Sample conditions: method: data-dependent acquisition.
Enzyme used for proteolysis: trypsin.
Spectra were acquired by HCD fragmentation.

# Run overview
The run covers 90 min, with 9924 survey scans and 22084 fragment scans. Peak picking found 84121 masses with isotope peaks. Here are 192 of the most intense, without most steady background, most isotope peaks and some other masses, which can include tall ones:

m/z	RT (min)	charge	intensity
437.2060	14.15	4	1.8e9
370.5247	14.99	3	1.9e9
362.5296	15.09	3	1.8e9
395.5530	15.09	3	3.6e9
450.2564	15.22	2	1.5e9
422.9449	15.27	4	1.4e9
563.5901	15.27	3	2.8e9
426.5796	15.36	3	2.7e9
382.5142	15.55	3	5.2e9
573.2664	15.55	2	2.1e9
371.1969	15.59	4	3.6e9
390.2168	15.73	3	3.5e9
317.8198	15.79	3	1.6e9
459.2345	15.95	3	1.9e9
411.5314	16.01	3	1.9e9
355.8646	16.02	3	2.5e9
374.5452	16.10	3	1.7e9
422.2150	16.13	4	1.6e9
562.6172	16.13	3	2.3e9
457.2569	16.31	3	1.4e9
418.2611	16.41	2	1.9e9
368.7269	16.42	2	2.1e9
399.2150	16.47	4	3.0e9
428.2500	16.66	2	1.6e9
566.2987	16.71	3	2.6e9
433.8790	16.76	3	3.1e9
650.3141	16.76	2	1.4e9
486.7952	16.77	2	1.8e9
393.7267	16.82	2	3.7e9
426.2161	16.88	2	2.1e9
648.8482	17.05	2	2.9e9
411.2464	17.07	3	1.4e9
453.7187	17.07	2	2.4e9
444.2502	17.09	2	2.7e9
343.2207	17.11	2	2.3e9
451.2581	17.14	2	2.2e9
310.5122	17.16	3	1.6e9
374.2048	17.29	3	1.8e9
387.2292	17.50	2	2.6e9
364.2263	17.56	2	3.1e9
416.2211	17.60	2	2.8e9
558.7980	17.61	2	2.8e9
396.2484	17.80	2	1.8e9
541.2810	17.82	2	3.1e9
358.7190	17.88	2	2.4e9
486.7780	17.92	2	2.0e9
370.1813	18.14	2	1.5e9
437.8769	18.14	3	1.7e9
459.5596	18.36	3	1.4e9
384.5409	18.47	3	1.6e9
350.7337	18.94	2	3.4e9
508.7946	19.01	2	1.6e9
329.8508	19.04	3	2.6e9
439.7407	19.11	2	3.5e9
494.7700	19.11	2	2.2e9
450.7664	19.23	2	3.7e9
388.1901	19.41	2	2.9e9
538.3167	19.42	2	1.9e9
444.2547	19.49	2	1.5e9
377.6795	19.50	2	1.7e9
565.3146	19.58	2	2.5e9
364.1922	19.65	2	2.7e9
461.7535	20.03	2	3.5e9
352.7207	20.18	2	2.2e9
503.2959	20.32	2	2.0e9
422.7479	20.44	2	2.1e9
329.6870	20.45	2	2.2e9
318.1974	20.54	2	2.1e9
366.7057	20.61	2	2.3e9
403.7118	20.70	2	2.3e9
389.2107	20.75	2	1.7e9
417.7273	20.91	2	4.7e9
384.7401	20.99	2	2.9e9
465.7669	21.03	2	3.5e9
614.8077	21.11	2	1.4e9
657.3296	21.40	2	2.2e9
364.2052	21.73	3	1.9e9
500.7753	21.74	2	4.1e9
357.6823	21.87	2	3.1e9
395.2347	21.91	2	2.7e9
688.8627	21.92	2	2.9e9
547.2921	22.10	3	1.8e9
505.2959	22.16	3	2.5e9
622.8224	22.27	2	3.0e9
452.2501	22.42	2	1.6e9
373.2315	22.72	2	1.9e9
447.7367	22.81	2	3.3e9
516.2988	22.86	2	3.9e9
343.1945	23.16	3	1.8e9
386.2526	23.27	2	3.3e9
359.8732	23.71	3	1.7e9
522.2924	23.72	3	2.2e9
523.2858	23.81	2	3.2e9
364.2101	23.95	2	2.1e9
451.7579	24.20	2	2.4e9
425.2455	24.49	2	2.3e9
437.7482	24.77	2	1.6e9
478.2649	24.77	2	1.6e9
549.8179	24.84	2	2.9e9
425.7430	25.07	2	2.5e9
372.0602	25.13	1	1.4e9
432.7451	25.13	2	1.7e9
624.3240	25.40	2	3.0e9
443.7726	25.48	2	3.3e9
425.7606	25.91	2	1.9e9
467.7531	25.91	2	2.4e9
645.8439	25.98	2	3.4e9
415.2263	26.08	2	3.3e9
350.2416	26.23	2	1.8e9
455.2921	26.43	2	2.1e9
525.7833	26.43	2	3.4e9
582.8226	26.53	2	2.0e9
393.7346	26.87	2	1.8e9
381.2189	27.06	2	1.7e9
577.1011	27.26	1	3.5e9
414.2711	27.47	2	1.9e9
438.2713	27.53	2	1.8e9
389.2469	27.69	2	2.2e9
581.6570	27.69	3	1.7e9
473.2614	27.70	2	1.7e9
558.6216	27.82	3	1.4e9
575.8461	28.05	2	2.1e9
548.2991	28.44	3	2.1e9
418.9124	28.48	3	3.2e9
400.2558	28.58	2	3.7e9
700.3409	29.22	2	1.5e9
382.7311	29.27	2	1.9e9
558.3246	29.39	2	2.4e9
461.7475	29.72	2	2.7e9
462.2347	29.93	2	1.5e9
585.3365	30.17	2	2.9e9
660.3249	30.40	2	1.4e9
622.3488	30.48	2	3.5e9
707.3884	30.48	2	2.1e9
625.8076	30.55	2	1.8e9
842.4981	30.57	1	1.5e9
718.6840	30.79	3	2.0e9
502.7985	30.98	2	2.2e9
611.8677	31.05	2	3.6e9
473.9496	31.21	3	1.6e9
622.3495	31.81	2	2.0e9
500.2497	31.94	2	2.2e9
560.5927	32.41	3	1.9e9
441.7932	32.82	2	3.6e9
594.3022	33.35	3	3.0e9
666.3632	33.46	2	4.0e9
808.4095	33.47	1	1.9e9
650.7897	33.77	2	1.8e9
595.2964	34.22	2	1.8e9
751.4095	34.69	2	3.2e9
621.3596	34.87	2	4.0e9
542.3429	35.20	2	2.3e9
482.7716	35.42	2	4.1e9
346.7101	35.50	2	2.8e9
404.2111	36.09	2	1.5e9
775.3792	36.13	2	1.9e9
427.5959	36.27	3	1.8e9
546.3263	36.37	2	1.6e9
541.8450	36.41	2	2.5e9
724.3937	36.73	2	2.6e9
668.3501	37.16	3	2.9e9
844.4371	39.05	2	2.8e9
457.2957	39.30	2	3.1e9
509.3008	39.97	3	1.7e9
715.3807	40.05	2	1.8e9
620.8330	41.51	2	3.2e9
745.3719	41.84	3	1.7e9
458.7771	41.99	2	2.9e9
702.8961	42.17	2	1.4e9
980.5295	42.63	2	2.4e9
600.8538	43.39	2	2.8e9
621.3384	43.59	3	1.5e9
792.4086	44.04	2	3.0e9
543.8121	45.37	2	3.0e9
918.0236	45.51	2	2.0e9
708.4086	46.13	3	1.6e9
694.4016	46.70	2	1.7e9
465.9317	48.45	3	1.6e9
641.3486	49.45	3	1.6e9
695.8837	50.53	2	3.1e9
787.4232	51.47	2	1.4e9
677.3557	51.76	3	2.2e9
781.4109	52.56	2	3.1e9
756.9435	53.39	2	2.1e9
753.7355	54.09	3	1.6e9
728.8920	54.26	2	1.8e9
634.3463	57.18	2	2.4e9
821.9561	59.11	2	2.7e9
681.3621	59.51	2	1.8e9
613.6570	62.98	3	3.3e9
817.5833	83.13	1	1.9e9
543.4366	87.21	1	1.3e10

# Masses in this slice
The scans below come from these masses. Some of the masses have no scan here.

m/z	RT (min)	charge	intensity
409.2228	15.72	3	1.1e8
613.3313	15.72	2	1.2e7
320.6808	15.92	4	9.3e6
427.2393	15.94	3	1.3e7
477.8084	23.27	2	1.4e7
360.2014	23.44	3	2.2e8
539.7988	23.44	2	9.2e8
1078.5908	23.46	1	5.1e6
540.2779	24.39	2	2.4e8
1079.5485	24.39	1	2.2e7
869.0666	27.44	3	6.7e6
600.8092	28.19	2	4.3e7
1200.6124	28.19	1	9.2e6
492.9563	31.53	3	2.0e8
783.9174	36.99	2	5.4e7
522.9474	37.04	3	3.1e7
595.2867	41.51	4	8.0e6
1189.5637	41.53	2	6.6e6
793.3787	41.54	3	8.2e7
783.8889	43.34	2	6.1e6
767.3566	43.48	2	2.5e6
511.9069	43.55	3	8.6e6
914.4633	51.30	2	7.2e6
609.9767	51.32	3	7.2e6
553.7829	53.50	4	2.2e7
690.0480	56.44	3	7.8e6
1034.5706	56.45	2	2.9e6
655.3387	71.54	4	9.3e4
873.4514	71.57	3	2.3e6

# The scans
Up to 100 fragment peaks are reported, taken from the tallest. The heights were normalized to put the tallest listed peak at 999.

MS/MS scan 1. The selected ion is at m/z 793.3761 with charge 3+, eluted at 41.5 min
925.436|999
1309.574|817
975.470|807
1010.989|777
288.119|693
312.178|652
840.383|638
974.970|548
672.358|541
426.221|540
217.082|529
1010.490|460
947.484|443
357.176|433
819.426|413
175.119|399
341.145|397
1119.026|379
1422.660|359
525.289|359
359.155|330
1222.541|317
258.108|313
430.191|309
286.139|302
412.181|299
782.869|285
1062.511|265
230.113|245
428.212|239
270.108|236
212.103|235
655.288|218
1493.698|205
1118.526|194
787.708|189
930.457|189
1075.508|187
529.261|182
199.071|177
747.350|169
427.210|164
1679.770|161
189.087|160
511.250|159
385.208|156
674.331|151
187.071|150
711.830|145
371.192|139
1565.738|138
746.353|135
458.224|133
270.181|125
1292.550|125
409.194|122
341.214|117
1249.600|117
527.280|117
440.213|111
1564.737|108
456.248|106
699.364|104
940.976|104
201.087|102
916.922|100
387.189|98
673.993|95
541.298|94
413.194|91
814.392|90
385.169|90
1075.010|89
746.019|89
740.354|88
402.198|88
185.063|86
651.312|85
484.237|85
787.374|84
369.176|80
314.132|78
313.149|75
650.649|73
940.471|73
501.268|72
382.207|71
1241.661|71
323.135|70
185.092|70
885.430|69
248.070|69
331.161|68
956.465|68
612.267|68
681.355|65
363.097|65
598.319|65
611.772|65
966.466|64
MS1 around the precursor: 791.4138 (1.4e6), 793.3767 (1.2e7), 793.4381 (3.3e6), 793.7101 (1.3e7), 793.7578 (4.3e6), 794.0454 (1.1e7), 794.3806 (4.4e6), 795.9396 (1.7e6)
Fragment annotation: [(175.12, "y1 +R"), (312.18, "y2 +H"), (426.22, "y3 +N"), (525.29, "y4 +V"), (672.36, "y5 +F"), (819.43, "y6 +F"), (947.48, "y7 +Q"), (1062.51, "y8 +D"), (1222.54, "y9 +C(+57.02)"), (611.77, "y9^2"), (1309.57, "y10 +S"), (655.29, "y10^2"), (1422.66, "y11 +L"), (711.83, "y11^2"), (1493.70, "y12 +A"), (747.35, "y12^2"), (1564.74, "y13 +A"), (782.87, "y13^2"), (1679.77, "y14 +D"), (840.38, "y14^2"), (925.44, "y15^2 +K(+42.01)"), (974.97, "y16^2 +V"), (1010.49, "y17^2 +A"), (1075.01, "y18^2 +E"), (1118.53, "y19^2 +S"), (746.02, "y19^3"), (230.11, "b3 +AAS"), (359.16, "b4 +E"), (430.19, "b5 +A"), (529.26, "b6 +V"), (699.36, "b7 +K(+42.01)"), (814.39, "b8 +D"), (885.43, "b9 +A"), (956.47, "b10 +A"), (409.19, "y3-17"), (930.46, "y7-17"), (1292.55, "y10-17"), (916.92, "y15-17^2"), (212.10, "b3-18"), (341.15, "b4-18"), (412.18, "b5-18"), (511.25, "b6-18"), (681.36, "b7-18"), (331.16, "a4"), (402.20, "a5"), (501.27, "a6"), (787.37, "p-18^3"), (787.71, "p-17^3"), (187.07, "int. DA"), (189.09, "int. SE-28"), (199.07, "int. SE-18"), (201.09, "int. EA"), (217.08, "int. SE"), (248.07, "int. SC(+57.02)"), (258.11, "int. DAA"), (270.11, "int. ASE-18"), (270.18, "int. VK(+42.01)"), (286.14, "int. K(+42.01)D"), (288.12, "int. ASE"), (357.18, "int. K(+42.01)DA"), (363.10, "int. SC(+57.02)D"), (371.19, "int. DAAL"), (385.21, "int. VK(+42.01)D"), (387.19, "int. SEAV"), (428.21, "int. K(+42.01)DAA"), (456.25, "int. AVK(+42.01)D"), (746.35, "y19^3 M+1"), (975.47, "y16^2 M+1"), (1010.99, "y17^2 M+1"), (1075.51, "y18^2 M+1"), (1119.03, "y19^2 M+1"), (1565.74, "y13 M+1")]
Potential peptides:
1) AASEAVK(+42.01)DAALSC(+57.02)DQFFVNHR (prob. 90%)

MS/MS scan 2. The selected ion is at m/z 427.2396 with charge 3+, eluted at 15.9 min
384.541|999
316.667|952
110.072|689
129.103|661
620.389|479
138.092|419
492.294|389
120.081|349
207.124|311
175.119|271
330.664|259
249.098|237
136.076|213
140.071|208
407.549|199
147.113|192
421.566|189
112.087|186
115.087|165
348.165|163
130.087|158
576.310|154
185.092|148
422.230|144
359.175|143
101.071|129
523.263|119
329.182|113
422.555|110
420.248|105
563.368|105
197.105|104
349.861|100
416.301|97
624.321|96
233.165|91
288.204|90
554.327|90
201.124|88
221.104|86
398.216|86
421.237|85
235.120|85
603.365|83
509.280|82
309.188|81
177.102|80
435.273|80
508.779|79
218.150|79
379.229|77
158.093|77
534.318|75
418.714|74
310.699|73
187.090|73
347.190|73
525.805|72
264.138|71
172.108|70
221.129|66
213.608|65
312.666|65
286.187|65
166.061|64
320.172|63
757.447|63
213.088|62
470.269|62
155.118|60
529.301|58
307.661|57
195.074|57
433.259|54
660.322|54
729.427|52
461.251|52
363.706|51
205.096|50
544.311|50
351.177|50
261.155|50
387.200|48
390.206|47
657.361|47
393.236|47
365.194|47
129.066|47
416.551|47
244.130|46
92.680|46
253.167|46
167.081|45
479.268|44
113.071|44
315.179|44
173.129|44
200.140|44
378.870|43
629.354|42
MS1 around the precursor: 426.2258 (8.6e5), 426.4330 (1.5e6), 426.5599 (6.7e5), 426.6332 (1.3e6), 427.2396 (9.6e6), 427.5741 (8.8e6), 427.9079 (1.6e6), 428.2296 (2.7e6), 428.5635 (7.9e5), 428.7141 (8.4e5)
Fragment annotation: [(147.11, "y1 +K"), (416.30, "y3 +LR"), (563.37, "y4 +F"), (620.39, "y5 +G"), (310.70, "y5^2"), (757.45, "y6 +H"), (379.23, "y6^2"), (534.32, "y9^2 +GRP"), (213.09, "b2 +(-17.03)-QT"), (213.61, "b4^2 +GR"), (523.26, "b5 +P"), (660.32, "b6 +H"), (330.66, "b6^2"), (359.18, "b7^2 +G"), (129.10, "y1-18"), (130.09, "y1-17"), (286.19, "y2-17"), (200.14, "y3-17^2"), (603.37, "y5-17"), (525.81, "y9-17^2"), (195.07, "b2-18"), (205.10, "b4-17^2"), (185.09, "a2"), (421.24, "p-18^3"), (421.57, "p-17^3"), (315.18, "int. TGR"), (101.07, "immonium Q"), (110.07, "immonium H"), (112.09, "immonium R-17"), (120.08, "immonium F")]
Potential peptides:
1) (-17.03)-QTGRPHGFLRK (prob. 99%)

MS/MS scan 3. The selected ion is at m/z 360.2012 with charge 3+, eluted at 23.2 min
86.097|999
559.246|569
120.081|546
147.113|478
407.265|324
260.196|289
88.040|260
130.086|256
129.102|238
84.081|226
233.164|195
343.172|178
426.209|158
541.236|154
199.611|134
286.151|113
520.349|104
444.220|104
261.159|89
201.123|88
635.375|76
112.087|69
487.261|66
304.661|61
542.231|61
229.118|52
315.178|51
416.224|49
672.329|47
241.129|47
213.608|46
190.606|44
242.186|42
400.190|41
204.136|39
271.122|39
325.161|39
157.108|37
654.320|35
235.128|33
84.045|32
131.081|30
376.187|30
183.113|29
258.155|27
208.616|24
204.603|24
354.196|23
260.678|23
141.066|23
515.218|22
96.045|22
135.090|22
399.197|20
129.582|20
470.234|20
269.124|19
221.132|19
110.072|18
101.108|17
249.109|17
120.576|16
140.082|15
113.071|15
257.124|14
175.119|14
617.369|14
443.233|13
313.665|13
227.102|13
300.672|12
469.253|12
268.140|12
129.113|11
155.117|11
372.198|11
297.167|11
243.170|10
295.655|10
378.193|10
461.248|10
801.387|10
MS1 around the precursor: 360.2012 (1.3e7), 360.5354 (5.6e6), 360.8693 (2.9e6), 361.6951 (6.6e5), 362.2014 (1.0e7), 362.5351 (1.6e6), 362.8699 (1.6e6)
Fragment annotation: [(147.11, "y1 +K"), (260.20, "y2 +L"), (407.27, "y3 +F"), (204.14, "y3^2"), (520.35, "y4 +L"), (260.68, "y4^2"), (635.38, "y5 +D"), (286.15, "b2 +RE"), (343.17, "b3 +G"), (444.22, "b4 +T"), (559.25, "b5 +D"), (672.33, "b6 +L"), (129.10, "y1-18"), (130.09, "y1-17"), (242.19, "y2-18"), (243.17, "y2-17"), (617.37, "y5-18"), (268.14, "b2-18"), (269.12, "b2-17"), (325.16, "b3-18"), (426.21, "b4-18"), (213.61, "b4-18^2"), (541.24, "b5-18"), (271.12, "b5-18^2"), (654.32, "b6-18"), (801.39, "b7-18"), (129.11, "a1"), (258.16, "a2"), (315.18, "a3"), (416.22, "a4"), (354.20, "p-18^3"), (201.12, "int. DL-28"), (229.12, "int. DL"), (233.16, "int. LF-28"), (261.16, "int. LF"), (376.19, "int. DLF"), (84.05, "immonium E-18"), (84.08, "immonium K-17"), (86.10, "immonium L/I"), (88.04, "immonium D"), (101.11, "immonium K"), (112.09, "immonium R-17"), (120.08, "immonium F")]
Potential peptides:
1) REGTDLFLK (prob. 99%)

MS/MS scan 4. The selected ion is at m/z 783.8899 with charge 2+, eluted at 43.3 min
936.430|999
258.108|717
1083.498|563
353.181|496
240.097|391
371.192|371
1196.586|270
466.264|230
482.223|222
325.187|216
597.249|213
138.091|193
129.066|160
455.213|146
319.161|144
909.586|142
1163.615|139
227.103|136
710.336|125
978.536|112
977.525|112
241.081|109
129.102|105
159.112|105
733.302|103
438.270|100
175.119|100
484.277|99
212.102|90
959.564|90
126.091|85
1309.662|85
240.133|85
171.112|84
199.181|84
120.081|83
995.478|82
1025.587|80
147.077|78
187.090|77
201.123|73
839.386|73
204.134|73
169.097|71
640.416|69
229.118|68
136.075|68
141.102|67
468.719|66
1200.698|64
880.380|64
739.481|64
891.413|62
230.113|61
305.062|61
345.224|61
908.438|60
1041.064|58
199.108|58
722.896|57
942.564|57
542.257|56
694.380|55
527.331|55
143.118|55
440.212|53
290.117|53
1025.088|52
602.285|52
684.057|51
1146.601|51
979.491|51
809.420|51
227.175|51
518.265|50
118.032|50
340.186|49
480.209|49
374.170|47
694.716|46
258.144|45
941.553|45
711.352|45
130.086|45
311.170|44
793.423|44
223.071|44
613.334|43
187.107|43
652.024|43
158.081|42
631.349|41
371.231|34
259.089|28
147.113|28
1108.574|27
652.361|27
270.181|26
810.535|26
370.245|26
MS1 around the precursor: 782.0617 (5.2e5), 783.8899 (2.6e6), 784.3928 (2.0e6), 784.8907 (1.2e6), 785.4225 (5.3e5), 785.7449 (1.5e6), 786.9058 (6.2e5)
Fragment annotation: [(147.11, "y1 +K"), (319.16, "y2 +D(+57.02)"), (482.22, "y3 +Y"), (597.25, "y4 +D"), (710.34, "y5 +I"), (839.39, "y6 +E"), (936.43, "y7 +P"), (468.72, "y7^2"), (1083.50, "y8 +F"), (542.26, "y8^2"), (1196.59, "y9 +I"), (1309.66, "y10 +I"), (258.11, "b2 +EQ"), (371.19, "b3 +I"), (484.28, "b4 +I"), (631.35, "b5 +F"), (129.10, "y1-18"), (130.09, "y1-17"), (240.10, "b2-18"), (241.08, "b2-17"), (353.18, "b3-18"), (466.26, "b4-18"), (613.33, "b5-18"), (230.11, "a2"), (199.11, "int. PE-28"), (199.18, "int. II-28"), (201.12, "int. ID-28"), (227.10, "int. PE"), (227.18, "int. II"), (229.12, "int. ID"), (340.19, "int. PEI"), (374.17, "int. FPE"), (455.21, "int. PEID"), (120.08, "immonium F"), (136.08, "immonium Y")]
Potential peptides:
1) EQIIFPEIDYD(+57.02)K (prob. 70%)
2) EQIIFPEIDYDK(+57.02) (prob. 5%)

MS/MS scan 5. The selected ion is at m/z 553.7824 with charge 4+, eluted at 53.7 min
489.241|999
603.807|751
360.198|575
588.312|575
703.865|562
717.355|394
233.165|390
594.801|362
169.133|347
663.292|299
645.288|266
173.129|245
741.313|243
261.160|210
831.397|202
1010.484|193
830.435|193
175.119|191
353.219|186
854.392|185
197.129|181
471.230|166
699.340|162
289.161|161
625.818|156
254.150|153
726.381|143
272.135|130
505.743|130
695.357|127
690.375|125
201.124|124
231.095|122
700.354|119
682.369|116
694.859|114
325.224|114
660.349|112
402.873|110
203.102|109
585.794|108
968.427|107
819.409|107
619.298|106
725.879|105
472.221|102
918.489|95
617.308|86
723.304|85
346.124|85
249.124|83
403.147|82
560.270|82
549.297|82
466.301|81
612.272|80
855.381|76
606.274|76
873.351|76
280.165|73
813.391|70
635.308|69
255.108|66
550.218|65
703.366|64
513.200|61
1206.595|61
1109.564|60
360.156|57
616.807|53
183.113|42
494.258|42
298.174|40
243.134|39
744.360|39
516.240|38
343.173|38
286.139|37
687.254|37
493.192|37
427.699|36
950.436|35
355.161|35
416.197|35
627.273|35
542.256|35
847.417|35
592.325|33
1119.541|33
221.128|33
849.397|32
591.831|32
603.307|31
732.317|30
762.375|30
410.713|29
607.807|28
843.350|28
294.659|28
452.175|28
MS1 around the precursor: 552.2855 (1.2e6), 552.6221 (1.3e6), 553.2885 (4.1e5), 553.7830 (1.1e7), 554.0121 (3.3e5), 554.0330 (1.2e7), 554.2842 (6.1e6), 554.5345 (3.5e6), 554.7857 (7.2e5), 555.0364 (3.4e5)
Fragment annotation: [(175.12, "y1 +R"), (289.16, "y2 +N"), (360.20, "y3 +A"), (489.24, "y4 +E"), (588.31, "y5 +V"), (294.66, "y5^2"), (741.31, "y6 +E(+23.96)"), (854.39, "y7 +I"), (427.70, "y7^2"), (625.82, "y11^2"), (682.37, "y12^2 +I"), (725.88, "y13^2 +S"), (261.16, "b2 +IF"), (606.27, "b5 +TED"), (663.29, "b6 +G"), (762.38, "b7 +V"), (849.40, "b8 +S"), (272.14, "y2-17"), (343.17, "y3-17"), (471.23, "y4-18"), (472.22, "y4-17"), (723.30, "y6-18"), (616.81, "y11-18^2"), (617.31, "y11-17^2"), (717.36, "y13-17^2"), (645.29, "b6-18"), (744.36, "b7-18"), (831.40, "b8-18"), (233.17, "a2"), (635.31, "a6"), (169.13, "int. PV-28"), (173.13, "int. SI-28"), (183.11, "int. SI-18"), (197.13, "int. PV"), (201.12, "int. SI"), (221.13, "int. FT-28"), (249.12, "int. FT"), (280.17, "int. SIP-18"), (298.17, "int. SIP"), (346.12, "int. TED"), (403.15, "int. TEDG"), (493.19, "int. FTED"), (726.38, "y13^2 M+1")]
Potential peptides:
1) IFTEDGVSIPVTVIEVEANR plus an aluminium ion in place of three protons (+23.958 Da), site not determined (prob. 90%)

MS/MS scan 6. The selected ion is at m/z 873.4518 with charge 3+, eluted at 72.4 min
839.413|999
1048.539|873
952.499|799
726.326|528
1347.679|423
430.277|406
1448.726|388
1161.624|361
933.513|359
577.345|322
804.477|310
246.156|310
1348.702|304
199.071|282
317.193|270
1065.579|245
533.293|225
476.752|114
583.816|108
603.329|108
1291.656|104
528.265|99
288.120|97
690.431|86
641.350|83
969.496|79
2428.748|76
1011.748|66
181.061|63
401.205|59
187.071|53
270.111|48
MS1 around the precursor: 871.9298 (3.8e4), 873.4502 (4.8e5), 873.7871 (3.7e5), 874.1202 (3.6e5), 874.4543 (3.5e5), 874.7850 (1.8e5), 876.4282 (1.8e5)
Fragment annotation: [(246.16, "y2 +AR"), (317.19, "y3 +A"), (430.28, "y4 +L"), (577.35, "y5 +F"), (690.43, "y6 +L"), (804.48, "y7 +N"), (933.51, "y8 +E"), (1048.54, "y9 +D")]
Potential peptides:
1) EMALEDVLIITNEVDENLFLAAR (prob. 90%)

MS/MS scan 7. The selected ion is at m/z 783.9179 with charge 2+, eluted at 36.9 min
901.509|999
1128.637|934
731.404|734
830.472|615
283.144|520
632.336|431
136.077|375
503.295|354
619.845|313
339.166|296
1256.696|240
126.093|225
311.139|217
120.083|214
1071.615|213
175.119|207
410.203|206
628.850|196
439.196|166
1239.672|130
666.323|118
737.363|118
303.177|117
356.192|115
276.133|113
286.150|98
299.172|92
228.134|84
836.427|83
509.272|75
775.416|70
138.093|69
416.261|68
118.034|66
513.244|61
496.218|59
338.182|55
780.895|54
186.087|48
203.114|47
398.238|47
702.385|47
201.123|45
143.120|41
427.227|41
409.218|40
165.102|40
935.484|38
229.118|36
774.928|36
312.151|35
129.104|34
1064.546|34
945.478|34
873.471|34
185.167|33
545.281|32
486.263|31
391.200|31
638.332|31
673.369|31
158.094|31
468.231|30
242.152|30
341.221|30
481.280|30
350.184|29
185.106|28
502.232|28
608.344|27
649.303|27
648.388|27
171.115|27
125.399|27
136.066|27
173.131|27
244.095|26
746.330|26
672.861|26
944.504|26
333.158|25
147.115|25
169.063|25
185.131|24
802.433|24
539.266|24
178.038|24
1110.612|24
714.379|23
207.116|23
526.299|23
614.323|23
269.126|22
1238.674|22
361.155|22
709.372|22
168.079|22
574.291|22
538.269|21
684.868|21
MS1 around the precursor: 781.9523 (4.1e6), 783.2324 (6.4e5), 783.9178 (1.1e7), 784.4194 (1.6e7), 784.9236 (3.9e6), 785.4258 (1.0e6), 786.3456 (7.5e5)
Fragment annotation: [(175.12, "y1 +R"), (303.18, "y2 +Q"), (416.26, "y3 +I"), (503.30, "y4 +S"), (632.34, "y5 +E"), (731.40, "y6 +V"), (830.47, "y7 +V"), (901.51, "y8 +A"), (1071.62, "y9 +K(+42.01)"), (1128.64, "y10 +G"), (1256.70, "y11 +Q"), (628.85, "y11^2"), (702.39, "y12^2 +F"), (311.14, "b2 +YF"), (439.20, "b3 +Q"), (496.22, "b4 +G"), (666.32, "b5 +K(+42.01)"), (737.36, "b6 +A"), (836.43, "b7 +V"), (1064.55, "b9 +VE"), (158.09, "y1-17"), (286.15, "y2-17"), (486.26, "y4-17"), (614.32, "y5-18"), (714.38, "y6-17"), (1238.67, "y11-18"), (1239.67, "y11-17"), (619.85, "y11-18^2"), (649.30, "b5-17"), (410.20, "b7-17^2"), (283.14, "a2"), (638.33, "a5"), (186.09, "int. QG"), (201.12, "int. SI"), (228.13, "int. GK(+42.01)"), (229.12, "int. VE"), (276.13, "int. FQ"), (299.17, "int. GK(+42.01)A"), (356.19, "int. QGK(+42.01)"), (398.24, "int. GK(+42.01)AV"), (427.23, "int. QGK(+42.01)A"), (120.08, "immonium F"), (136.08, "immonium Y")]
Potential peptides:
1) YFQGK(+42.01)AVVESIQR (prob. 90%)

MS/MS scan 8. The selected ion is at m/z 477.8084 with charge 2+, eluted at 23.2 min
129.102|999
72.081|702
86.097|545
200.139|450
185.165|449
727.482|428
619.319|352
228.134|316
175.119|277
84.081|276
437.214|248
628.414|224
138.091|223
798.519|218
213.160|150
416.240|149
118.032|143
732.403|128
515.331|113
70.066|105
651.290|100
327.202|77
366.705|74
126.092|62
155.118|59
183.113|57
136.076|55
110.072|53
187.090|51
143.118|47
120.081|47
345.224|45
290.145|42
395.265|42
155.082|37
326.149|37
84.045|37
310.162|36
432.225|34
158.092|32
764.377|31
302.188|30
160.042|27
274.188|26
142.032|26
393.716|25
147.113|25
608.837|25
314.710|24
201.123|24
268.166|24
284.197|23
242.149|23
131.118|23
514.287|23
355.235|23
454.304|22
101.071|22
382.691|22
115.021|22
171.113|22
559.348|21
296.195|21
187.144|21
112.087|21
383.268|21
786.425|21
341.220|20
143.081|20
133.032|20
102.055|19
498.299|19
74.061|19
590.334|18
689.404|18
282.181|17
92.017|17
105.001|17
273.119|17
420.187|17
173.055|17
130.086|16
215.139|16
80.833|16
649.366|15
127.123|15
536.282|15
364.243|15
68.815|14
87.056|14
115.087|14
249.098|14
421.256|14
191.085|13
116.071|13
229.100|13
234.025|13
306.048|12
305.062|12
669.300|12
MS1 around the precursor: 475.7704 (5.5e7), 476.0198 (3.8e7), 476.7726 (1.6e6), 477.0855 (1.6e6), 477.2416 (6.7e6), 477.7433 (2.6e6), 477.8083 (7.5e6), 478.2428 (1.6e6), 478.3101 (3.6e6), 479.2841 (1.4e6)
Fragment annotation: [(175.12, "y1 +R"), (274.19, "y2 +V"), (628.41, "y5 +QLL"), (314.71, "y5^2"), (727.48, "y6 +V"), (364.24, "y6^2"), (171.11, "b1 +(+57.02)-L"), (228.13, "b2 +G"), (327.20, "b3 +V"), (158.09, "y1-17"), (143.12, "a1"), (200.14, "a2"), (341.22, "int. VQL"), (355.24, "int. QLL"), (454.30, "int. VQLL"), (72.08, "immonium V"), (84.05, "immonium Q-17"), (86.10, "immonium L/I"), (101.07, "immonium Q"), (112.09, "immonium R-17")]
Potential peptides:
1) (+57.02)-LGVQLLVR (prob. 70%)
2) (+57.02)-LGVLQLVR (prob. 5%)

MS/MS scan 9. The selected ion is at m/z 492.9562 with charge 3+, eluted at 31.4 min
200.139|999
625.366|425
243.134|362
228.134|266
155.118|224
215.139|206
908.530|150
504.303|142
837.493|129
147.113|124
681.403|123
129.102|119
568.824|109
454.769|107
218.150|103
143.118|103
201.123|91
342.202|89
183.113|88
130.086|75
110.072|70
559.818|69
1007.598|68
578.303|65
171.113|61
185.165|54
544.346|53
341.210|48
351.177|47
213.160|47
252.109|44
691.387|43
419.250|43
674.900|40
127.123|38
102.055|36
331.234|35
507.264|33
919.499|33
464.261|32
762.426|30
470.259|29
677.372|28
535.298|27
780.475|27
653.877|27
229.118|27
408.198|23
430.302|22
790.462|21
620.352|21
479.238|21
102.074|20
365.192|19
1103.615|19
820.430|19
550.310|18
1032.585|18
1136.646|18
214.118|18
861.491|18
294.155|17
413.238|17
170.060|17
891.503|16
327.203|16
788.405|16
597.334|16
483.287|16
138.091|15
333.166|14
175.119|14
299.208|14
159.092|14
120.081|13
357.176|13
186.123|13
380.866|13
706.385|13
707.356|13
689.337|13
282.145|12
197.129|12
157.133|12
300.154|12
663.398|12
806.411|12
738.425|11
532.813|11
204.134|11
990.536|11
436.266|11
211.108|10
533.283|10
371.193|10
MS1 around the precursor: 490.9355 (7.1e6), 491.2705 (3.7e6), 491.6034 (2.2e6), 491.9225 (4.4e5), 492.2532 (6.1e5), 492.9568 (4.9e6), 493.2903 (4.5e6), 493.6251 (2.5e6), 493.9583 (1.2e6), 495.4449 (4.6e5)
Fragment annotation: none made
Potential peptides: not identified

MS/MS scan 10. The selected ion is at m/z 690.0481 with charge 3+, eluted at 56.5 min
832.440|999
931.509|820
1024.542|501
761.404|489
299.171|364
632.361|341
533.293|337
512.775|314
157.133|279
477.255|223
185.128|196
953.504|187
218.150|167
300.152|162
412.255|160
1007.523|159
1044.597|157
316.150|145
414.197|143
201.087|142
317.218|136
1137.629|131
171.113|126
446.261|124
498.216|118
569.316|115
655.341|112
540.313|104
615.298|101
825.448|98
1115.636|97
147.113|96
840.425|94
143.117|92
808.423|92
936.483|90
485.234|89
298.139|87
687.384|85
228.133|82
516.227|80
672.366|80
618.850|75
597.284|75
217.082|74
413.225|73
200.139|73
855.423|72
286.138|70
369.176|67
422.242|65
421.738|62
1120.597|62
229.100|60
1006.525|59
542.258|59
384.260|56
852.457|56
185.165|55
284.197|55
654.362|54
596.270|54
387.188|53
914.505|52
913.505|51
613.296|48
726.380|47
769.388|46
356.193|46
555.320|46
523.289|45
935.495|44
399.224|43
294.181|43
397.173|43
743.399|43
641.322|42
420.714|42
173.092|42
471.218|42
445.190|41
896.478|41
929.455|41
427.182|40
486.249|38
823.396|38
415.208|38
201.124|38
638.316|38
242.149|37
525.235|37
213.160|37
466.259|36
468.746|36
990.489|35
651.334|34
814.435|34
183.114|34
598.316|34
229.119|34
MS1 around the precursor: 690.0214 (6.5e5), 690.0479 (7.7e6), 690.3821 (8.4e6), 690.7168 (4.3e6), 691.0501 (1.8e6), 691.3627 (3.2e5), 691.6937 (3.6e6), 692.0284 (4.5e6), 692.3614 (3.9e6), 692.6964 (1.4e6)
Fragment annotation: [(147.11, "y1 +K"), (218.15, "y2 +A"), (317.22, "y3 +V"), (446.26, "y4 +E"), (533.29, "y5 +S"), (632.36, "y6 +V"), (761.40, "y7 +E"), (832.44, "y8 +A"), (931.51, "y9 +V"), (466.26, "y9^2"), (1044.60, "y10 +I"), (1115.64, "y11 +A"), (185.13, "b2 +AL"), (299.17, "b3 +N"), (412.26, "b4 +L"), (540.31, "b5 +Q"), (655.34, "b6 +D"), (825.45, "b7 +K(+42.01)"), (413.23, "b7^2"), (953.50, "b8 +Q"), (477.26, "b8^2"), (1024.54, "b9 +A"), (512.78, "b9^2"), (1137.63, "b10 +I"), (569.32, "b10^2"), (618.85, "b11^2 +V"), (654.36, "b12^2 +A"), (200.14, "y2-18"), (201.12, "y2-17"), (743.40, "y7-18"), (814.44, "y8-18"), (913.51, "y9-18"), (523.29, "b5-17"), (638.32, "b6-17"), (808.42, "b7-17"), (935.50, "b8-18"), (936.48, "b8-17"), (468.75, "b8-17^2"), (1006.53, "b9-18"), (1007.52, "b9-17"), (1120.60, "b10-17"), (157.13, "a2"), (384.26, "a4"), (171.11, "int. VA"), (173.09, "int. AE-28"), (185.17, "int. IV-28"), (201.09, "int. AE"), (213.16, "int. IV"), (217.08, "int. SE"), (228.13, "int. LN"), (229.12, "int. EV"), (242.15, "int. LQ"), (284.20, "int. AIV"), (286.14, "int. DK(+42.01)"), (298.14, "int. EVS-18"), (316.15, "int. EVS"), (356.19, "int. NLQ"), (387.19, "int. AEVS"), (399.22, "int. VAEV"), (414.20, "int. QDK(+42.01)"), (445.19, "int. EVSE"), (471.22, "int. NLQD"), (485.23, "int. DK(+42.01)QA"), (542.26, "int. QDK(+42.01)Q"), (143.12, "immonium K(ac)"), (914.51, "y9-18 M+1")]
Potential peptides:
1) ALNLQDK(+42.01)QAIVAEVSEVAK (prob. 99%)

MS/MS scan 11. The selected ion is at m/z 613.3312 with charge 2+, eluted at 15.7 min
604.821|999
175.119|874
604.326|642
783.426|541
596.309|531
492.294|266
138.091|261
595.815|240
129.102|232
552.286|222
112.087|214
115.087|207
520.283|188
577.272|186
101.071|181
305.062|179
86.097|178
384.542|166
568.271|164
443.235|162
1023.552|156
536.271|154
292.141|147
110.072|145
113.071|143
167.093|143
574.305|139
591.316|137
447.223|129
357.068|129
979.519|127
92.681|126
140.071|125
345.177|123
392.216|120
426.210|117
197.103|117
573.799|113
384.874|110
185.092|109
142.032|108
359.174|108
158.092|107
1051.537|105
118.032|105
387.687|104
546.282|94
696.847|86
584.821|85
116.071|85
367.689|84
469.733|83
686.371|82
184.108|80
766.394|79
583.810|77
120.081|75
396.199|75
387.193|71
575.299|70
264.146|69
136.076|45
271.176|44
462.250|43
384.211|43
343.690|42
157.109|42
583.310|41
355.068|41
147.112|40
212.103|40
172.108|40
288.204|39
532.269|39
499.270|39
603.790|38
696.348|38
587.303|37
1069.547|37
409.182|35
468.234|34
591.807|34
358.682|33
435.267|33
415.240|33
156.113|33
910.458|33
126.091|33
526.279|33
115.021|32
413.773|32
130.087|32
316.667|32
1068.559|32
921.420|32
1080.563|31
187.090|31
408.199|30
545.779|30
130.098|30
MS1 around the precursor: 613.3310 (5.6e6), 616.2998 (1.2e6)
Fragment annotation: [(175.12, "y1 +R"), (288.20, "y2 +L"), (435.27, "y3 +F"), (492.29, "y4 +G"), (686.37, "y5 +H(+57.02)"), (343.69, "y5^2"), (783.43, "y6 +P"), (392.22, "y6^2"), (443.24, "b4"), (367.69, "b6^2 +PH(+57.02)"), (396.20, "b7^2 +G"), (469.73, "b8^2 +F"), (1051.54, "b9 +L"), (526.28, "b9^2"), (157.11, "y1-18"), (158.09, "y1-17"), (271.18, "y2-17"), (766.39, "y6-17"), (979.52, "y8-17"), (1080.56, "y9-17"), (212.10, "b2-18"), (426.21, "b4-17"), (358.68, "b6-18^2"), (359.17, "b6-17^2"), (387.19, "b7-18^2"), (387.69, "b7-17^2"), (921.42, "b8-17"), (101.07, "a1"), (415.24, "a4"), (1023.55, "a9"), (604.33, "p-18^2"), (604.82, "p-17^2"), (264.15, "int. PH(+57.02)-28"), (292.14, "int. PH(+57.02)"), (86.10, "immonium L/I"), (110.07, "immonium H"), (112.09, "immonium R-17"), (120.08, "immonium F")]
Potential peptides:
1) QTGRPH(+57.02)GFLR (prob. 90%)

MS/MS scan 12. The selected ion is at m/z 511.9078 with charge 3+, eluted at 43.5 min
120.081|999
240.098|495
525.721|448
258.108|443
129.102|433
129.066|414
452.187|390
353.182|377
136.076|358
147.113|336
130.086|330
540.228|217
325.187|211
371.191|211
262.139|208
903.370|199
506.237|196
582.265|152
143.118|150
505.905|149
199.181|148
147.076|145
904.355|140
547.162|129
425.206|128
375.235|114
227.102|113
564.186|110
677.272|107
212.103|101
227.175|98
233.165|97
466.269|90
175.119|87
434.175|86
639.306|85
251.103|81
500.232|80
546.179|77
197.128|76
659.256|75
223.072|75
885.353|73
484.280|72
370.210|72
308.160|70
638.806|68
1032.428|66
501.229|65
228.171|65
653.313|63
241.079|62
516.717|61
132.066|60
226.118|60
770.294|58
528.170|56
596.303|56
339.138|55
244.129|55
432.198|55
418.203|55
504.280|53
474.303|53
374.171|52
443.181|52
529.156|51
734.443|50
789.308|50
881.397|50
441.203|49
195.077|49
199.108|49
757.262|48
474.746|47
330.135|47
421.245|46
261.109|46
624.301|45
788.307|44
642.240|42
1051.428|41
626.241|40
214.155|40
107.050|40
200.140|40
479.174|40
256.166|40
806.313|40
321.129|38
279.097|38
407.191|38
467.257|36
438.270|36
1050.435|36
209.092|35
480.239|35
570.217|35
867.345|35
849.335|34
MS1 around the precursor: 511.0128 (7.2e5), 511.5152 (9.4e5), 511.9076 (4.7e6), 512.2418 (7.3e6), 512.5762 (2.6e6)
Fragment annotation: [(147.11, "y1 +K"), (262.14, "y2 +D"), (425.21, "y3 +Y"), (540.23, "y4 +D"), (653.31, "y5 +I"), (806.31, "y6 +E(+23.96)"), (903.37, "y7 +P"), (452.19, "y7^2"), (1050.44, "y8 +F"), (525.72, "y8^2"), (582.27, "y9^2 +I"), (638.81, "y10^2 +I"), (258.11, "b2 +EQ"), (371.19, "b3 +I"), (484.28, "b4 +I"), (881.40, "b7 +FPE(+23.96)"), (129.10, "y1-18"), (130.09, "y1-17"), (244.13, "y2-18"), (407.19, "y3-18"), (788.31, "y6-18"), (885.35, "y7-18"), (443.18, "y7-18^2"), (1032.43, "y8-18"), (516.72, "y8-18^2"), (240.10, "b2-18"), (241.08, "b2-17"), (353.18, "b3-18"), (466.27, "b4-18"), (505.91, "p-18^3"), (199.18, "int. II-28"), (227.18, "int. II"), (251.10, "int. DY-28"), (279.10, "int. DY"), (479.17, "int. PE(+23.96)ID"), (757.26, "int. PE(+23.96)IDYD"), (120.08, "immonium F"), (136.08, "immonium Y"), (506.24, "p-18^3 M+1"), (639.31, "y10^2 M+1")]
Potential peptides:
1) EQIIFPEIDYDK with an aluminium ion in place of three protons (+23.958 Da); the site is not settled (prob. 90%)

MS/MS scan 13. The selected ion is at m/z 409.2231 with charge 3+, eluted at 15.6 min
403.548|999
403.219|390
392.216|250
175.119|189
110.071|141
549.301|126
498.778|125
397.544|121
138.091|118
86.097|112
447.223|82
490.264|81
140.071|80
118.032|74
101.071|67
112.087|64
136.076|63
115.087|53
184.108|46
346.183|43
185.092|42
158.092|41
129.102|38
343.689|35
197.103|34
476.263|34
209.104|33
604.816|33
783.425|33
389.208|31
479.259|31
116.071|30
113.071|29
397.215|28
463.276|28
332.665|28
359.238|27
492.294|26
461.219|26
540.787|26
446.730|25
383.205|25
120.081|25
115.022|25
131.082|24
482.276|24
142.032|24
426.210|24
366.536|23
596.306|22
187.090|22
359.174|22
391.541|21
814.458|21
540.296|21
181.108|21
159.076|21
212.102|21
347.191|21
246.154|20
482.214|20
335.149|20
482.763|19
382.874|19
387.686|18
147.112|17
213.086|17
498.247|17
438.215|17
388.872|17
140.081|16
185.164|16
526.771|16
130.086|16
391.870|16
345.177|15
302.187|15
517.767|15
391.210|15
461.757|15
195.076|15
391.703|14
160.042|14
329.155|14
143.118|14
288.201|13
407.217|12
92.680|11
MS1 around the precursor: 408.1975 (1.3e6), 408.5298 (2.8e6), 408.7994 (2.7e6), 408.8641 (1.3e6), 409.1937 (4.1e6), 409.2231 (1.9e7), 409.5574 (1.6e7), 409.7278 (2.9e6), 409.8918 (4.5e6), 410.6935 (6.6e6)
The same neutral mass as scan 11, at another charge and at about the same time. Recurring here: scan 11's y1, y2, y4, y5^2, y6 and y6^2.
Fragment annotation: [(175.12, "y1 +R"), (288.20, "y2 +L"), (492.29, "y4 +GF"), (343.69, "y5^2 +H(+57.02)"), (783.43, "y6 +P"), (392.22, "y6^2"), (498.78, "y8^2 +GR"), (549.30, "y9^2 +T"), (366.54, "y9^3"), (158.09, "y1-17"), (461.76, "y7-17^2"), (490.26, "y8-17^2"), (540.79, "y9-17^2"), (212.10, "b2-18"), (213.09, "b2-17"), (426.21, "b4-17"), (359.17, "b6-17^2"), (387.69, "b7-17^2"), (461.22, "b8-17^2"), (517.77, "b9-17^2"), (101.07, "a1"), (403.22, "p-18^3"), (403.55, "p-17^3"), (131.08, "int. TG-28"), (159.08, "int. TG"), (86.10, "immonium L/I"), (110.07, "immonium H"), (112.09, "immonium R-17"), (120.08, "immonium F")]
Potential peptides:
1) QTGRPH(+57.02)GFLR (prob. 75%)

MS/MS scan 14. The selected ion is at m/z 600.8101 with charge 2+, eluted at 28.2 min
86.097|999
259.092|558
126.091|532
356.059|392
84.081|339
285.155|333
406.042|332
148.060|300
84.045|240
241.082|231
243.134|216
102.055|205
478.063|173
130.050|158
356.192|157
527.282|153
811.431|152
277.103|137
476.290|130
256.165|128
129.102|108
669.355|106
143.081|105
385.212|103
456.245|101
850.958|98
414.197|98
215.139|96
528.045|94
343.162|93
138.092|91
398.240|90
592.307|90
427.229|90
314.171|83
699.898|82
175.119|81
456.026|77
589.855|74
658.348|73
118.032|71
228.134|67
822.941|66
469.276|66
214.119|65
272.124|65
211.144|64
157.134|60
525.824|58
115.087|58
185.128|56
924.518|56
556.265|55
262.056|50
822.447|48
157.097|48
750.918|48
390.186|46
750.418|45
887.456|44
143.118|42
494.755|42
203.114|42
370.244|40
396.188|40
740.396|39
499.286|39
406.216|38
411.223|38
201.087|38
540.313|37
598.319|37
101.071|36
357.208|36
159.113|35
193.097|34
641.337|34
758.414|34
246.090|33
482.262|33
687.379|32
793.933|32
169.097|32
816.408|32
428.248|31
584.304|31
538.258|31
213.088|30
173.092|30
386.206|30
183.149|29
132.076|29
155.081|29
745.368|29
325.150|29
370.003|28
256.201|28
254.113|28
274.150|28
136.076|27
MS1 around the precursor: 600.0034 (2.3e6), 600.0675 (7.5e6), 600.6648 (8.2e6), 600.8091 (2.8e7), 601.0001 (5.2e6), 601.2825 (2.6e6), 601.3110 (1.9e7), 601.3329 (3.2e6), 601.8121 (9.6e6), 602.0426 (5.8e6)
Fragment annotation: [(148.06, "y1 +E"), (277.10, "y2 +E"), (390.19, "y3 +I"), (745.37, "y7"), (816.41, "y8 +A"), (143.08, "b2 +AA"), (256.17, "b3 +I"), (385.21, "b4 +E"), (456.25, "b5 +A"), (527.28, "b6 +A"), (584.30, "b7 +G"), (811.43, "b9 +GK(+42.01)"), (406.22, "b9^2"), (924.52, "b10 +I"), (130.05, "y1-18"), (259.09, "y2-18"), (115.09, "a2"), (428.25, "a5"), (499.29, "a6"), (254.11, "int. EAA-18"), (272.12, "int. EAA"), (285.16, "int. GGK(+42.01)"), (314.17, "int. AIE"), (356.19, "int. AGGK(+42.01)"), (398.24, "int. GGK(+42.01)I"), (84.05, "immonium E-18"), (86.10, "immonium L/I"), (102.06, "immonium E"), (126.09, "immonium K(ac)-17"), (143.12, "immonium K(ac)")]
Potential peptides:
1) AAIEAAGGK(+42.01)IEE (prob. 90%)

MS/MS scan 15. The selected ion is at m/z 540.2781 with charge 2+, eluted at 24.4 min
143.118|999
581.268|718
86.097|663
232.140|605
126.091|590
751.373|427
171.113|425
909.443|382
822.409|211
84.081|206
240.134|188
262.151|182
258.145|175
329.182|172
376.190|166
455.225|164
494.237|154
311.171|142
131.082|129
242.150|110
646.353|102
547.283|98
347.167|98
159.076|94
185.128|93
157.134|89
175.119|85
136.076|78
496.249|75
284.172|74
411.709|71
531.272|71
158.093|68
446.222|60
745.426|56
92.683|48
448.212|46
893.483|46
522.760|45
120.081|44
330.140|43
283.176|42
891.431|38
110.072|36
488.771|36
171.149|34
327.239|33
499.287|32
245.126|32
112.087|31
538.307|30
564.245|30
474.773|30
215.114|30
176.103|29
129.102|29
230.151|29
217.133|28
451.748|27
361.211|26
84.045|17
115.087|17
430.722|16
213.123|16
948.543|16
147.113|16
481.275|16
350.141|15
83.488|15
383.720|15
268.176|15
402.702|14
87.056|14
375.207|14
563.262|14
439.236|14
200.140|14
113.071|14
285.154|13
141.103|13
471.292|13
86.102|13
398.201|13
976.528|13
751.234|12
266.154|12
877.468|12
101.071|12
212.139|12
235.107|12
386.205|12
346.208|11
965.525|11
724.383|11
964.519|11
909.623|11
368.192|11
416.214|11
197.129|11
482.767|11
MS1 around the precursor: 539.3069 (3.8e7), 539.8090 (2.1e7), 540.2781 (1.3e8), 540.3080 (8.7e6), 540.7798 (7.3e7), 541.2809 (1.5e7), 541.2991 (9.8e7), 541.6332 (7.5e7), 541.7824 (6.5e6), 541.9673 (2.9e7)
Fragment annotation: [(175.12, "y1 +R"), (232.14, "y2 +G"), (347.17, "y3 +D"), (494.24, "y4 +F"), (581.27, "y5 +S"), (751.37, "y6 +K(+42.01)"), (376.19, "y6^2"), (822.41, "y7 +A"), (411.71, "y7^2"), (909.44, "y8 +S"), (455.23, "y8^2"), (171.11, "b2 +GL"), (258.15, "b3 +S"), (329.18, "b4 +A"), (499.29, "b5 +K(+42.01)"), (158.09, "y1-17"), (215.11, "y2-17"), (330.14, "y3-17"), (563.26, "y5-18"), (564.25, "y5-17"), (402.70, "y7-18^2"), (891.43, "y8-18"), (446.22, "y8-18^2"), (240.13, "b3-18"), (311.17, "b4-18"), (481.28, "b5-18"), (285.15, "b6-17^2"), (143.12, "a2"), (230.15, "a3"), (471.29, "a5"), (531.27, "p-18^2"), (131.08, "int. SA-28"), (159.08, "int. SA"), (235.11, "int. SF"), (242.15, "int. AK(+42.01)"), (416.21, "int. SAK(+42.01)S"), (86.10, "immonium L/I"), (112.09, "immonium R-17"), (120.08, "immonium F"), (126.09, "immonium K(ac)-17")]
Potential peptides:
1) GLSAK(+42.01)SFDGR (prob. 90%)

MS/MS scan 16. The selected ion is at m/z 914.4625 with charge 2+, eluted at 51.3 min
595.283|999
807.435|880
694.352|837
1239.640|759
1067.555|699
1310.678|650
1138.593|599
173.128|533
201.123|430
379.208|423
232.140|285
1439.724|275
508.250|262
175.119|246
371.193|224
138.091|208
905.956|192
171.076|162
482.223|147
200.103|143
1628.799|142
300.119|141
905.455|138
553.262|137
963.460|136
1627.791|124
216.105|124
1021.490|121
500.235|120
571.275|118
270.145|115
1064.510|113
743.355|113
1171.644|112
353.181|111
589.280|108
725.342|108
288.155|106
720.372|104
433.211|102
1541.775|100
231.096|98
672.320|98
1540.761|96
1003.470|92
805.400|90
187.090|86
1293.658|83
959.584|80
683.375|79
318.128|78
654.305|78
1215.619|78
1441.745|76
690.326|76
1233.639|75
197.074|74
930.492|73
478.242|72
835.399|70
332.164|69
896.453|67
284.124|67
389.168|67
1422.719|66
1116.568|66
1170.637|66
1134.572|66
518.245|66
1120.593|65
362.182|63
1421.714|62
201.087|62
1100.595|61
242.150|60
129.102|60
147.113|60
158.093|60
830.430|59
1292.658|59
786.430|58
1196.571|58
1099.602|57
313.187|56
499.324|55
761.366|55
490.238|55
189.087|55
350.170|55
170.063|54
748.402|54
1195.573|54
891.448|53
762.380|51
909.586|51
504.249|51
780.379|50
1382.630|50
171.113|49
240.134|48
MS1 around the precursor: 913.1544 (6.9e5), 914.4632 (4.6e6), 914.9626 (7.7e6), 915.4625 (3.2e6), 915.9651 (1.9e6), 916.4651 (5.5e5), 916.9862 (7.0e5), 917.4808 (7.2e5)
Fragment annotation: [(175.12, "y1 +R"), (232.14, "y2 +G"), (379.21, "y3 +F"), (508.25, "y4 +E"), (595.28, "y5 +S"), (694.35, "y6 +V"), (807.44, "y7 +I"), (332.16, "b3 +MSL"), (158.09, "y1-17"), (362.18, "y3-17"), (490.24, "y4-18"), (1003.47, "b10-17"), (1116.57, "b11-17"), (1215.62, "b12-17"), (905.46, "p-17^2"), (270.15, "int. SLS-18"), (288.16, "int. SLS"), (300.12, "int. STE-18"), (318.13, "int. STE"), (389.17, "int. STEA"), (905.96, "p-17^2 M+1")]
Potential peptides:
1) MSLSTEATAKIVSEFGR with an M+1 precursor (prob. 90%)

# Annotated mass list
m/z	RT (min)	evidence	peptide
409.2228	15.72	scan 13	QTGRPH(+57.02)GFLR (uncertain)
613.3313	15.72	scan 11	QTGRPH(+57.02)GFLR
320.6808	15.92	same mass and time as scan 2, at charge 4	(-17.03)-QTGRPHGFLRK
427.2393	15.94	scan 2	(-17.03)-QTGRPHGFLRK
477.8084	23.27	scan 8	(+57.02)-LGVQLLVR (uncertain)
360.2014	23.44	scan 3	REGTDLFLK
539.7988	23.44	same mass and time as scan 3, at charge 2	REGTDLFLK
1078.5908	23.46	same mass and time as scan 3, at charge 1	REGTDLFLK
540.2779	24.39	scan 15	GLSAK(+42.01)SFDGR
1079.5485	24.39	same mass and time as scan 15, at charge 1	GLSAK(+42.01)SFDGR
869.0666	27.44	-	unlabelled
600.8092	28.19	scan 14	AAIEAAGGK(+42.01)IEE
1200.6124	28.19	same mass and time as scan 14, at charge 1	AAIEAAGGK(+42.01)IEE
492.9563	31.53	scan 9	unlabelled
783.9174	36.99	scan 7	YFQGK(+42.01)AVVESIQR
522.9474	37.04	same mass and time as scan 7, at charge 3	YFQGK(+42.01)AVVESIQR
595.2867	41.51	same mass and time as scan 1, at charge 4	AASEAVK(+42.01)DAALSC(+57.02)DQFFVNHR
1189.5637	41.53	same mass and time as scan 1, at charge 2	AASEAVK(+42.01)DAALSC(+57.02)DQFFVNHR
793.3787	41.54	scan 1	AASEAVK(+42.01)DAALSC(+57.02)DQFFVNHR
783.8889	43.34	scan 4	EQIIFPEIDYD(+57.02)K (uncertain)
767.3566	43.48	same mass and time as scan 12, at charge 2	EQIIFPEIDYDK and an aluminium ion in place of three protons (+23.958 Da), position not fixed by the fragments
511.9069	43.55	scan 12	EQIIFPEIDYDK with an aluminium ion in place of three protons (+23.958 Da) (unlocalised)
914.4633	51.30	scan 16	MSLSTEATAKIVSEFGR with an M+1 precursor
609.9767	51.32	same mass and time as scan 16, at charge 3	MSLSTEATAKIVSEFGR with an M+1 precursor
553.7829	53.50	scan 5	IFTEDGVSIPVTVIEVEANR plus an aluminium ion in place of three protons (+23.958 Da), site not determined
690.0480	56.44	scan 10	ALNLQDK(+42.01)QAIVAEVSEVAK
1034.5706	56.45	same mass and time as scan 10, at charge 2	ALNLQDK(+42.01)QAIVAEVSEVAK
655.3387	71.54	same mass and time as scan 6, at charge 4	EMALEDVLIITNEVDENLFLAAR
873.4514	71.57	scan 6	EMALEDVLIITNEVDENLFLAAR